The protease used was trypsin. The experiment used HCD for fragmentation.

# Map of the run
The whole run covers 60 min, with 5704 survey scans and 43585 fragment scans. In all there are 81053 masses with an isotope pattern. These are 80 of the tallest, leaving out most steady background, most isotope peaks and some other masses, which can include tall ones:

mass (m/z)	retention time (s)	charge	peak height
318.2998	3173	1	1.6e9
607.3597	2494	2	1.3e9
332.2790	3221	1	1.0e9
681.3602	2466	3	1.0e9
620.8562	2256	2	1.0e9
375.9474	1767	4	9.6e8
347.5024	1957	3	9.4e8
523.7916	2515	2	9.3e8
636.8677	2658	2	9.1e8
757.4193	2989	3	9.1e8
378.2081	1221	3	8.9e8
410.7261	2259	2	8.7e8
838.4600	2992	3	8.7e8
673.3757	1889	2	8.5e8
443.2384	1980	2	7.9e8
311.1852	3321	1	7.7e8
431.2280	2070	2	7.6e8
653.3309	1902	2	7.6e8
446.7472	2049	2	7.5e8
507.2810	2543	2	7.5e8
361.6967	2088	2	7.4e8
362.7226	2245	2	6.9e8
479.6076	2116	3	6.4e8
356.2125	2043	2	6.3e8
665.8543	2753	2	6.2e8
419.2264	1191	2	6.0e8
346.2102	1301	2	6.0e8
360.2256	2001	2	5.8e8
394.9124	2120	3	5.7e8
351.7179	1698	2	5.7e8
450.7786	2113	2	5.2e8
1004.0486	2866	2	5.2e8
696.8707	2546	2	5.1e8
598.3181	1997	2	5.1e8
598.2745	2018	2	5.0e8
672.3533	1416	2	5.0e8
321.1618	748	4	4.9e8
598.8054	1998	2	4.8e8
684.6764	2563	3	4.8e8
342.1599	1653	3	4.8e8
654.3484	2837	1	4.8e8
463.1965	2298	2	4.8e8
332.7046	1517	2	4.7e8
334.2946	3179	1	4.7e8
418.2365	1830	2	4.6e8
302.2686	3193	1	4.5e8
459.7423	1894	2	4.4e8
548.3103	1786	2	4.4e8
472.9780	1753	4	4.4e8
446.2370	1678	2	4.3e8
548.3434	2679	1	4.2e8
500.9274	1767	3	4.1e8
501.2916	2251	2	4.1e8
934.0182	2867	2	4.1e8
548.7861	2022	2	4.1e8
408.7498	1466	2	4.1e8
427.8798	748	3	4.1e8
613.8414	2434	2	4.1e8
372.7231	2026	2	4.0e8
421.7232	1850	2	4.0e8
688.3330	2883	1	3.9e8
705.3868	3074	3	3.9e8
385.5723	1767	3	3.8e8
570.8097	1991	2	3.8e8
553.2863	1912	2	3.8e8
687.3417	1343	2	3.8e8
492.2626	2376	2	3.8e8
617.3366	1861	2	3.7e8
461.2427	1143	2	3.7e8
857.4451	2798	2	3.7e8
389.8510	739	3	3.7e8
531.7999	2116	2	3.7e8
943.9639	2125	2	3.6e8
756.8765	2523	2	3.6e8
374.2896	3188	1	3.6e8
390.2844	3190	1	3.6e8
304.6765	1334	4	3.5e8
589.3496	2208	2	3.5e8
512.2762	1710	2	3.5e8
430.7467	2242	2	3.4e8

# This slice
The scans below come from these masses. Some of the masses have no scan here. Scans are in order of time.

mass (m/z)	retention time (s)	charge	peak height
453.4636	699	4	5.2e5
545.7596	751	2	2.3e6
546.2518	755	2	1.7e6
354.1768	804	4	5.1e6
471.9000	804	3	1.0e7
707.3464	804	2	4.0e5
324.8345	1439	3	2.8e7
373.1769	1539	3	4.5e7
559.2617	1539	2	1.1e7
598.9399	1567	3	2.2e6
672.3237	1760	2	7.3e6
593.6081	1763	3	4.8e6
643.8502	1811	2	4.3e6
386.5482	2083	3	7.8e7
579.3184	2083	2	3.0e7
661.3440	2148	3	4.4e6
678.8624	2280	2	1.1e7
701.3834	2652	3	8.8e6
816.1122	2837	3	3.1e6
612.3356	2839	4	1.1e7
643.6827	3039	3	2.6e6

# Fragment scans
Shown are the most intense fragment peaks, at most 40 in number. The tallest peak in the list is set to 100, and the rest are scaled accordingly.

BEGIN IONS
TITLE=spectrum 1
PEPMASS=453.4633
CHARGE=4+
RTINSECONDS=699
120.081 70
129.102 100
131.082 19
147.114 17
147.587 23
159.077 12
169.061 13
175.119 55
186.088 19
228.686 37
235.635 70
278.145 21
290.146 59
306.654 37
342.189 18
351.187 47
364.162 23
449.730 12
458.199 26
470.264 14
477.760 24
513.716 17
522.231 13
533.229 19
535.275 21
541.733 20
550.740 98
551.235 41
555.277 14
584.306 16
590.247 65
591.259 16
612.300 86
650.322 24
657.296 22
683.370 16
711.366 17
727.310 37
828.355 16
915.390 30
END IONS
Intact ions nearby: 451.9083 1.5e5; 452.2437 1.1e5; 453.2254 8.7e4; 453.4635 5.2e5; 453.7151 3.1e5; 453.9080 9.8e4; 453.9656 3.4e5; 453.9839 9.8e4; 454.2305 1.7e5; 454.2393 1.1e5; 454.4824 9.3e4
Match: RHGFGGVGQSTHGQDDR (confidence 99%)
Marked peaks: 120.08 = imm. F; 147.59 = b2 2+; 175.12 = y1; 186.09 = int(GQ); 278.15 = b5 2+; 290.15 = y2; 306.65 = b6 2+; 351.19 = b3; 364.16 = y6 2+; 458.20 = y8 2+; 513.72 = y9-NH3 2+; 522.23 = y9 2+; 533.23 = y4; 541.73 = y10-H2O 2+; 550.74 = y10 2+; 555.28 = b5; 584.31 = a6; 590.25 = y5; 591.26 = y11-H2O 2+; 612.30 = b6; 657.30 = y13 2+; 683.37 = a7; 711.37 = b7; 727.31 = y6; 828.36 = y7; 915.39 = y8

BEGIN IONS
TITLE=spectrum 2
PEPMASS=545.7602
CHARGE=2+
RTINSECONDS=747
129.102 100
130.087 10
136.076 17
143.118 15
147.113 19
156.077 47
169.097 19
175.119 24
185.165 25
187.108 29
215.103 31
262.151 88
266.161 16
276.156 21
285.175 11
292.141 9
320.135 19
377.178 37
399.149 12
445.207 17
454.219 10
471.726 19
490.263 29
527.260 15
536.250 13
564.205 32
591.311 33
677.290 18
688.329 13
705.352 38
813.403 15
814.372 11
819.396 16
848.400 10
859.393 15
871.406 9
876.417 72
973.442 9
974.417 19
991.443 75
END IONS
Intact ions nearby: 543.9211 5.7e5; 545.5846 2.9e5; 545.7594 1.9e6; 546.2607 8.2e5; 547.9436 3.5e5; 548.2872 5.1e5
Match: VDGNNTIDSR (confidence 99%)
Marked peaks: 175.12 = y1; 187.11 = a2; 215.10 = b2; 262.15 = y2; 377.18 = y3; 490.26 = y4; 591.31 = y5; 688.33 = y6-NH3; 705.35 = y6; 819.40 = y7; 859.39 = y8-NH3; 876.42 = y8; 973.44 = y9-H2O; 974.42 = y9-NH3; 991.44 = y9

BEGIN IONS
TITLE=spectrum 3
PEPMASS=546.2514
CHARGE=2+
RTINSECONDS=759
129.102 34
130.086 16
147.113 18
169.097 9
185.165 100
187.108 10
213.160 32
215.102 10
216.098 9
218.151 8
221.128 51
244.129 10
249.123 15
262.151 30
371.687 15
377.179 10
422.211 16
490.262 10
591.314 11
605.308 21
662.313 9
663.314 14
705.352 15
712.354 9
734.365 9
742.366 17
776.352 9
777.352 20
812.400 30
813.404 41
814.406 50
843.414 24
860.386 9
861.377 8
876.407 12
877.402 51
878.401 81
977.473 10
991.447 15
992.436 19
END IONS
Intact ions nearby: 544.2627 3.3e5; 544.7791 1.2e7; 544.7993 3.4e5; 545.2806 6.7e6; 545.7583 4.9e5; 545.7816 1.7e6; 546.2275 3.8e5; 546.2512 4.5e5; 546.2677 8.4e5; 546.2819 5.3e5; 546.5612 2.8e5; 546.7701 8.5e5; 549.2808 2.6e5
Against scan 2, this peptide measures about 0.98 Da heavier. The peaks in common include scan 2's b2, y2, y3, y4, y5 and y6. Shifted by that mass: scan 2's y8 to 877.40, y9 to 992.44.
Match: VDGN(deam)NTIDSR (confidence 95%)
Marked peaks: 187.11 = a2; 215.10 = b2; 244.13 = a3; 262.15 = y2; 377.18 = y3; 490.26 = y4; 591.31 = y5; 705.35 = y6; 860.39 = y8-NH3; 877.40 = y8; 992.44 = y9

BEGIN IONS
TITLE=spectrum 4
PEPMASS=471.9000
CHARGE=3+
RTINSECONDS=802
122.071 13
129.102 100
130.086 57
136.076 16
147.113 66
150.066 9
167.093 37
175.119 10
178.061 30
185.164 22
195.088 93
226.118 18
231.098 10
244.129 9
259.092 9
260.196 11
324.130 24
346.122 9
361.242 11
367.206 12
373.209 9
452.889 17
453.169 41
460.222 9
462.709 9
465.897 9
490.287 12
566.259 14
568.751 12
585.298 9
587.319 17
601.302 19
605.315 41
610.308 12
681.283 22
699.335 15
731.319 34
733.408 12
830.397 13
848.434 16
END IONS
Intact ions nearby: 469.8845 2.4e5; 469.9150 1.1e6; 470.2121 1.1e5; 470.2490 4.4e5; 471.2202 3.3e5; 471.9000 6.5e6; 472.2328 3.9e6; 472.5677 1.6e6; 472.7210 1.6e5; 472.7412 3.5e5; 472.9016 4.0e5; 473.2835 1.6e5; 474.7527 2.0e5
Match: GHEEIDKDETLK (confidence 99%)
Marked peaks: 129.10 = y1-H2O; 130.09 = y1-NH3; 147.11 = y1; 167.09 = a2; 195.09 = b2; 231.10 = int(ET); 244.13 = int(DK); 259.09 = int(EE); 260.20 = y2; 324.13 = b3; 346.12 = int(DET); 361.24 = y3; 367.21 = y6 2+; 452.89 = y11 3+; 453.17 = b4; 462.71 = b8 2+; 465.90 = precursor-H2O 3+; 490.29 = y4; 566.26 = b5; 568.75 = b10-H2O 2+; 601.30 = y10-H2O 2+; 605.32 = y5; 610.31 = y10 2+; 681.28 = b6; 733.41 = y6; 848.43 = y7

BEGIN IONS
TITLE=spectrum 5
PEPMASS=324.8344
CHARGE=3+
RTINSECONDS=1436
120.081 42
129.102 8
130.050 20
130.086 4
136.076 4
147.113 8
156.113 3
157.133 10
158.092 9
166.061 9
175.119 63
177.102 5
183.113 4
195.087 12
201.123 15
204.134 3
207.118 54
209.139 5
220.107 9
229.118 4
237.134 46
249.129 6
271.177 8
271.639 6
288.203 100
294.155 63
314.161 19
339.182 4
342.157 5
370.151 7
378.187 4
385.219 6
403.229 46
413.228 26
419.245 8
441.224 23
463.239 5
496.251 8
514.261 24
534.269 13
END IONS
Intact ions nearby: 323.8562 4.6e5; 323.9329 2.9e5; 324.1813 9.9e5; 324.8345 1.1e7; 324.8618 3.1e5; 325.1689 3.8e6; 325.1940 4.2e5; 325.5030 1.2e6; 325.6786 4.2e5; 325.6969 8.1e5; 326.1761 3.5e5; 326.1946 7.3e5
Match: VHGFEDLR (confidence 99%)
Marked peaks: 120.08 = imm. F; 158.09 = y1-NH3; 175.12 = y1; 195.09 = int(HG); 201.12 = int(DL-CO); 209.14 = a2; 229.12 = int(DL); 237.13 = b2; 271.18 = y2-NH3; 288.20 = y2; 294.16 = b3; 342.16 = int(HGF); 385.22 = y3-H2O; 403.23 = y3; 413.23 = a4; 441.22 = b4; 514.26 = y4-H2O

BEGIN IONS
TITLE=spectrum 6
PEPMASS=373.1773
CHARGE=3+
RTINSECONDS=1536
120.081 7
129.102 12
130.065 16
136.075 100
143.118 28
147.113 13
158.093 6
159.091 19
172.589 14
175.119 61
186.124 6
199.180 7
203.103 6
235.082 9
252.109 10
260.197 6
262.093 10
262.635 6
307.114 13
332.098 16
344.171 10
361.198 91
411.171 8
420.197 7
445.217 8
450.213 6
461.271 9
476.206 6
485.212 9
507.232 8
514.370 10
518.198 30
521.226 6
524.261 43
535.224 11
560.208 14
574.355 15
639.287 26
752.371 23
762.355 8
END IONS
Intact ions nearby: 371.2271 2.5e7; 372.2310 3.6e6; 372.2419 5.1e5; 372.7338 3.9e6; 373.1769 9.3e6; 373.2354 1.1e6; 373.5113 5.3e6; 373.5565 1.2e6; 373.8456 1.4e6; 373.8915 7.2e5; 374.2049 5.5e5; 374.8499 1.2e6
Match: NNHLDYWR (confidence 99%)
Marked peaks: 136.08 = imm. Y; 158.09 = y1-NH3; 159.09 = imm. W; 172.59 = y2-NH3 2+; 175.12 = y1; 252.11 = int(NH); 262.64 = y3 2+; 344.17 = y2-NH3; 361.20 = y2; 445.22 = y6 2+; 507.23 = y3-NH3; 524.26 = y3; 639.29 = y4; 752.37 = y5

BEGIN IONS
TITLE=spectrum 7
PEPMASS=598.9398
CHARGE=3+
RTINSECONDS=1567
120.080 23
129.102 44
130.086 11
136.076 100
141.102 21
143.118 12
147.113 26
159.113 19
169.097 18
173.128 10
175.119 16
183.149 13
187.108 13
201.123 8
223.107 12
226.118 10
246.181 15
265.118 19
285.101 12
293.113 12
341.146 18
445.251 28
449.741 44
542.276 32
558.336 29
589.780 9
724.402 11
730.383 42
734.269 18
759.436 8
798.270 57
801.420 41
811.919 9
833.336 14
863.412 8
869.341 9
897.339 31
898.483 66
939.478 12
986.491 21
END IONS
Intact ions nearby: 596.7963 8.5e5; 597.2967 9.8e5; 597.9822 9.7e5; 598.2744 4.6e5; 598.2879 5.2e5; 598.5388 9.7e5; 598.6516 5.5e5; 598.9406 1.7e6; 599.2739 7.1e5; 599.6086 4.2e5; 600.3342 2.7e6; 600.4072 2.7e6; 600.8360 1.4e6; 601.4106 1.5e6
Match: HM(ox)GPDEDVPAGDIGVGGR (confidence 90%)
Marked peaks: 175.12 = y1; 226.12 = int(PAG); 285.10 = b2; 341.15 = int(PAGD); 445.25 = y5; 449.74 = y10 2+; 558.34 = y6; 730.38 = y8; 734.27 = b7-CH4SO; 798.27 = b7; 801.42 = y9; 833.34 = b8-CH4SO; 869.34 = a8; 897.34 = b8

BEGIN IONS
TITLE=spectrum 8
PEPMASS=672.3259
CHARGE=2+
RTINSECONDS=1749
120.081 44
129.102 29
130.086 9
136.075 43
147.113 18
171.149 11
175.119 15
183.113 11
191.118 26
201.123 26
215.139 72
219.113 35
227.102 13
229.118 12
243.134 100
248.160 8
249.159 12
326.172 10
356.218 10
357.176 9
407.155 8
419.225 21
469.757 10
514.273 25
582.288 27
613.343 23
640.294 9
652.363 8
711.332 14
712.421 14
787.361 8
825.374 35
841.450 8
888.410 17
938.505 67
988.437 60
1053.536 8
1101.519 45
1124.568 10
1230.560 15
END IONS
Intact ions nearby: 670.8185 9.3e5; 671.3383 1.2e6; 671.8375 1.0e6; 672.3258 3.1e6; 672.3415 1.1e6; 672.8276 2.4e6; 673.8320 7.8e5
Match: IEIYNEYGNTK (confidence 99%)
Marked peaks: 129.10 = y1-H2O; 130.09 = y1-NH3; 136.08 = imm. Y; 147.11 = y1; 215.14 = a2; 243.13 = b2; 248.16 = y2; 356.22 = b3; 407.16 = int(YNE); 419.23 = y4; 582.29 = y5; 711.33 = y6; 825.37 = y7; 988.44 = y8; 1101.52 = y9; 1230.56 = y10

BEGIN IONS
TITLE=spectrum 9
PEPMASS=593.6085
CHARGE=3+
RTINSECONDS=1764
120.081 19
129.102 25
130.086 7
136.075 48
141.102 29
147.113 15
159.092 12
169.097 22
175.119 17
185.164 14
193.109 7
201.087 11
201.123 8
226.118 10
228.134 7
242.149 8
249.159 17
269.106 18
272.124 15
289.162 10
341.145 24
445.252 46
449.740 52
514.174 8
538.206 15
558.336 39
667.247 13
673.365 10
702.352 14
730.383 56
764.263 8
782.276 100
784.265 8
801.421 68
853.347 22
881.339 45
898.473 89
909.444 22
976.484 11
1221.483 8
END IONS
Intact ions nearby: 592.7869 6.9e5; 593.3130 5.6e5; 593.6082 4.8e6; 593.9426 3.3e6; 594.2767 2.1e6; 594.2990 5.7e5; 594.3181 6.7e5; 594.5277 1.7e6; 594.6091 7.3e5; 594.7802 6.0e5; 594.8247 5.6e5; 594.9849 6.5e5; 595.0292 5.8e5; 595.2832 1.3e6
Relative to scan 7, the neutral mass is about 15.99 Da lighter. Recurring here: that scan's y1, y5, y6, y8, y9 and y10 2+. Moved by the same mass: that scan's b2 to 269.11, b7 to 782.28, b8 to 881.34.
Match: HMGPDEDVPAGDIGVGGR (confidence 99%)
Marked peaks: 141.10 = int(PA-CO); 169.10 = int(PA); 175.12 = y1; 226.12 = int(PAG); 269.11 = b2; 289.16 = y3; 341.15 = int(PAGD); 445.25 = y5; 449.74 = y10 2+; 538.21 = b5; 558.34 = y6; 667.25 = b6; 673.37 = y7; 730.38 = y8; 764.26 = b7-H2O; 782.28 = b7; 801.42 = y9; 853.35 = a8; 881.34 = b8; 898.47 = y10; 1221.48 = b12

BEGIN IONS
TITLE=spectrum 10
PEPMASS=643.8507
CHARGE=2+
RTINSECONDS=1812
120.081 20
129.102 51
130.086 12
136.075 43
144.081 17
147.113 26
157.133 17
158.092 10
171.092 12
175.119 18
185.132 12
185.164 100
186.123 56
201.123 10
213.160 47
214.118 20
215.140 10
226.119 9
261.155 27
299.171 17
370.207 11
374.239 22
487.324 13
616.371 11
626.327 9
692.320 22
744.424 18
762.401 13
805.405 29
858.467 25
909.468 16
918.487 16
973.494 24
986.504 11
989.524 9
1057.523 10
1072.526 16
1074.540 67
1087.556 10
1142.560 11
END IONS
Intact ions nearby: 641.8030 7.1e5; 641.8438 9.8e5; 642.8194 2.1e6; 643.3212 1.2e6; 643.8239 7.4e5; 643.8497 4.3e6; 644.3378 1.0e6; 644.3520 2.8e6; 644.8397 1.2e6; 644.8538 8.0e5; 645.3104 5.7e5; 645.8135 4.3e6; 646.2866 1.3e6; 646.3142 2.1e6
Match: VLTDNGAEILNK (confidence 99%)
Marked peaks: 129.10 = y1-H2O; 130.09 = y1-NH3; 147.11 = y1; 185.16 = a2; 213.16 = b2; 215.14 = int(LT); 261.16 = y2; 374.24 = y3; 487.32 = y4; 616.37 = y5; 744.42 = y7; 858.47 = y8; 973.49 = y9; 1057.52 = y10-NH3; 1074.54 = y10

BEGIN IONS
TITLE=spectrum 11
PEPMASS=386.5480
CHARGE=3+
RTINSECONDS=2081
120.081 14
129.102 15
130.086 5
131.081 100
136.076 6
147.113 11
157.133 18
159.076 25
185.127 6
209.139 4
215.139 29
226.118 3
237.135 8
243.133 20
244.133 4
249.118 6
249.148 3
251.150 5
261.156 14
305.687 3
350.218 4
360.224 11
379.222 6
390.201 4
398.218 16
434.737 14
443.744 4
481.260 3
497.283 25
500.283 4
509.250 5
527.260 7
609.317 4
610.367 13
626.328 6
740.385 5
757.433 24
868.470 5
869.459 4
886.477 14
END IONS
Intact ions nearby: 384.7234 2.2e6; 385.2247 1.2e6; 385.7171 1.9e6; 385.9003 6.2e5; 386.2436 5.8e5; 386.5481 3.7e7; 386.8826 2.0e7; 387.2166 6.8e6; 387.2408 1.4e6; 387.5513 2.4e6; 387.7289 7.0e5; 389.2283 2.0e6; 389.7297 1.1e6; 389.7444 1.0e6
Match: SALEFLHVNK (confidence 99%)
Marked peaks: 120.08 = imm. F; 129.10 = y1-H2O; 130.09 = y1-NH3; 131.08 = y2 2+; 147.11 = y1; 157.13 = int(AL-CO); 159.08 = b2; 185.13 = int(AL); 209.14 = int(HV-CO); 215.14 = int(LE-CO); 237.14 = int(HV); 243.13 = int(LE); 249.15 = y4 2+; 251.15 = int(LH); 261.16 = y2; 305.69 = y5 2+; 350.22 = int(LHV); 360.22 = y3; 379.22 = y6 2+; 390.20 = int(LEF); 398.22 = int(FLH); 434.74 = y7-H2O 2+; 443.74 = y7 2+; 497.28 = y4; 500.28 = y8 2+; 527.26 = int(EFLH); 610.37 = y5; 757.43 = y6; 868.47 = y7-H2O; 869.46 = y7-NH3; 886.48 = y7

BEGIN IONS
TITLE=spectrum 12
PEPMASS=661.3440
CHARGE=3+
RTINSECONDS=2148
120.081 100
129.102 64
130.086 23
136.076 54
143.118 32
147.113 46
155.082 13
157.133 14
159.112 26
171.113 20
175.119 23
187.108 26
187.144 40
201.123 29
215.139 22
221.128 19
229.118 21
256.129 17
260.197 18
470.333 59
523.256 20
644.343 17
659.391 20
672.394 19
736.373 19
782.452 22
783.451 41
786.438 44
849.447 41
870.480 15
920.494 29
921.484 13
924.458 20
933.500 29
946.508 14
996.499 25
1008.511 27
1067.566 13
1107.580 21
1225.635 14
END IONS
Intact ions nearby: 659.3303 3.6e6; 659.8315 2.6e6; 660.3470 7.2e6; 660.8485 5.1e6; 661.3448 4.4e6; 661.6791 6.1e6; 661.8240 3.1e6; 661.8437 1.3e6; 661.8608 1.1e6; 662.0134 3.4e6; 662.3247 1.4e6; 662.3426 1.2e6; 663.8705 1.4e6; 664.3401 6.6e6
Match: VADKYGVGGTTFNSDPLLK (confidence 90%)
Marked peaks: 120.08 = imm. F; 129.10 = y1-H2O; 130.09 = y1-NH3; 136.08 = imm. Y; 143.12 = a2; 147.11 = y1; 171.11 = b2; 187.14 = y3 2+; 260.20 = y2; 470.33 = y4; 672.39 = y6; 786.44 = y7; 933.50 = y8

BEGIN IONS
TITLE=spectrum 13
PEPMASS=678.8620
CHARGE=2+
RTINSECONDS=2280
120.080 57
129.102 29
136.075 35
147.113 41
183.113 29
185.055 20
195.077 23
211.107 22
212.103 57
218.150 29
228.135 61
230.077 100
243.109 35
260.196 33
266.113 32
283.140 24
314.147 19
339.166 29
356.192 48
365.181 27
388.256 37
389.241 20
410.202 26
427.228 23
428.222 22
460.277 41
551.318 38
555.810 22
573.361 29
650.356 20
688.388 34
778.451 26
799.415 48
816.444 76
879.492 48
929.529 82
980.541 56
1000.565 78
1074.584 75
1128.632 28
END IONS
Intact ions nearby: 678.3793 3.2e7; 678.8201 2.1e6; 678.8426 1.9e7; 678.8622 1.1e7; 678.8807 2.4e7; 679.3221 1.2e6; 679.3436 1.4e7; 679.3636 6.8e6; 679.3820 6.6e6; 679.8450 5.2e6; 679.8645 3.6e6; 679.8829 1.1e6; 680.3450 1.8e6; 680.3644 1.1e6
Match: NPAPDVIMGLTTK (confidence 90%)
Marked peaks: 129.10 = y1-H2O; 147.11 = y1; 195.08 = b2-NH3; 212.10 = b2; 266.11 = b3-NH3; 283.14 = b3; 650.36 = y6; 1074.58 = y10

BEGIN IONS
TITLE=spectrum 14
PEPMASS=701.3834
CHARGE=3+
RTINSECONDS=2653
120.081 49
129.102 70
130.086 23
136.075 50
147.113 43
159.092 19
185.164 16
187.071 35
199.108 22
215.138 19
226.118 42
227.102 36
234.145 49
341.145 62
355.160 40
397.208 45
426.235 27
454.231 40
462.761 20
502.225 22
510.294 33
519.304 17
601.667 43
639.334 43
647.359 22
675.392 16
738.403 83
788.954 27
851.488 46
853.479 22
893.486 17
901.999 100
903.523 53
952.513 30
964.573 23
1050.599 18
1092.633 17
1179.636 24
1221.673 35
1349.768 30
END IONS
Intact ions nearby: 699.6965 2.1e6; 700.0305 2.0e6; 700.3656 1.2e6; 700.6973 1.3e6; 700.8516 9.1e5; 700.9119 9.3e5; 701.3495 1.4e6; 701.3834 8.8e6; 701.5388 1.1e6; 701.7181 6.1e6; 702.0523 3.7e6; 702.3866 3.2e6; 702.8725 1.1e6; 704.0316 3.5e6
Match: ADIPENIKEQLIVELYSK (confidence 99%)
Marked peaks: 129.10 = y1-H2O; 130.09 = y1-NH3; 136.08 = imm. Y; 147.11 = y1; 187.07 = b2; 199.11 = y3 2+; 227.10 = int(PE); 234.15 = y2; 341.15 = int(PEN); 397.21 = b4; 454.23 = int(IPEN); 510.29 = y4; 601.67 = y15 3+; 639.33 = y5; 675.39 = y11 2+; 738.40 = y6; 788.95 = y13 2+; 851.49 = y7; 853.48 = b15 2+; 893.49 = y15-NH3 2+; 902.00 = y15 2+; 964.57 = y8; 1092.63 = y9; 1221.67 = y10; 1349.77 = y11

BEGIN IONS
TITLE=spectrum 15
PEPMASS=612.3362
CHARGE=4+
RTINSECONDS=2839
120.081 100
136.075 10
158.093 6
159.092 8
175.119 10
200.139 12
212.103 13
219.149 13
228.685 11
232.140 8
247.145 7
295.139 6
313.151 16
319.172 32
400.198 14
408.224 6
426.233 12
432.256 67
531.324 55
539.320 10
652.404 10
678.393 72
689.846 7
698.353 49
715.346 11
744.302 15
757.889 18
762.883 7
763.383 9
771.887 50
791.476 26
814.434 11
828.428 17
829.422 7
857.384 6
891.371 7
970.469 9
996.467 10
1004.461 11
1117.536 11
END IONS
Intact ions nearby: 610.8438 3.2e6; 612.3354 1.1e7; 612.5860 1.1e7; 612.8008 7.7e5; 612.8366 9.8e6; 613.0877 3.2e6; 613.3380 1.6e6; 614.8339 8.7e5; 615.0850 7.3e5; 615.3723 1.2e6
Match: PNTILLPHHADADFLLFVLSGR (confidence 99%)
Marked peaks: 120.08 = imm. F; 158.09 = y1-NH3; 175.12 = y1; 212.10 = b2; 219.15 = int(FV-CO); 232.14 = y2; 247.15 = int(FV); 295.14 = b3-H2O; 313.15 = b3; 319.17 = y3; 408.22 = b4-H2O; 426.23 = b4; 432.26 = y4; 531.32 = y5; 539.32 = b5; 652.40 = b6; 678.39 = y6; 689.85 = b13-NH3 2+; 698.35 = b13 2+; 762.88 = b14-H2O 2+; 763.38 = b14-H2O 2+ 13C; 771.89 = b14 2+; 791.48 = y7; 828.43 = b15 2+

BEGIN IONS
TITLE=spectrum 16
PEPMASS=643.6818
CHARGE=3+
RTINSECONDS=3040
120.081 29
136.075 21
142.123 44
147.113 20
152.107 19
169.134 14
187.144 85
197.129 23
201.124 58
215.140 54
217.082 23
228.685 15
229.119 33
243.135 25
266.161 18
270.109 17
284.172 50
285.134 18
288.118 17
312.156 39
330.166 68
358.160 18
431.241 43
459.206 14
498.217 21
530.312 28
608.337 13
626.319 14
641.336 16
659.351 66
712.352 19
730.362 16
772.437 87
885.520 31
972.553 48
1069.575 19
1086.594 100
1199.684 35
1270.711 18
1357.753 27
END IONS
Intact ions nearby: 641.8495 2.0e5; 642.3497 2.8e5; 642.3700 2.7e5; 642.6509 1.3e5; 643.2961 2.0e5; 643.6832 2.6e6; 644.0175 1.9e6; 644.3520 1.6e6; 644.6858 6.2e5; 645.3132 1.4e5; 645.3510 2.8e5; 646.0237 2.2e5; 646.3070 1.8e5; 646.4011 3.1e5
Match: LTDLESAINSLIEVFHK (confidence 99%)
Marked peaks: 120.08 = imm. F; 147.11 = y1; 187.14 = a2; 197.13 = b2-H2O; 201.12 = int(SL); 215.14 = b2; 217.08 = int(TD); 229.12 = int(DL); 243.14 = int(LE); 266.16 = y2-H2O; 270.11 = int(ESA-H2O); 284.17 = y2; 285.13 = int(FH); 288.12 = int(ESA); 312.16 = b3-H2O; 330.17 = b3; 358.16 = int(DLE); 431.24 = y3; 459.21 = int(TDLE); 530.31 = y4; 641.34 = y5-H2O; 659.35 = y5; 712.35 = b7-H2O; 730.36 = b7; 772.44 = y6; 885.52 = y7; 972.55 = y8; 1069.58 = y9-NH3; 1086.59 = y9; 1199.68 = y10; 1357.75 = y12

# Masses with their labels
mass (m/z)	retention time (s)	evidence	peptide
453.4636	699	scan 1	RHGFGGVGQSTHGQDDR
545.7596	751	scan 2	VDGNNTIDSR
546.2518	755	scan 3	VDGN(deam)NTIDSR
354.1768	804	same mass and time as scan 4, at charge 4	GHEEIDKDETLK
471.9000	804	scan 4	GHEEIDKDETLK
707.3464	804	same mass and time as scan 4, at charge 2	GHEEIDKDETLK
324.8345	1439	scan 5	VHGFEDLR
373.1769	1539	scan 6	NNHLDYWR
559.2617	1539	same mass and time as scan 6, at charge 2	NNHLDYWR
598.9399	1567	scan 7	HM(ox)GPDEDVPAGDIGVGGR
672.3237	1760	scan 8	IEIYNEYGNTK
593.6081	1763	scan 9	HMGPDEDVPAGDIGVGGR
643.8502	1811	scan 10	VLTDNGAEILNK
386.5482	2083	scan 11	SALEFLHVNK
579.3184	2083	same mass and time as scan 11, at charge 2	SALEFLHVNK
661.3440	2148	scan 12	VADKYGVGGTTFNSDPLLK
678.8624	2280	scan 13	NPAPDVIMGLTTK
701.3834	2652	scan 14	ADIPENIKEQLIVELYSK
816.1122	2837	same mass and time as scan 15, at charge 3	PNTILLPHHADADFLLFVLSGR
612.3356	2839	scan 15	PNTILLPHHADADFLLFVLSGR
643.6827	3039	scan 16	LTDLESAINSLIEVFHK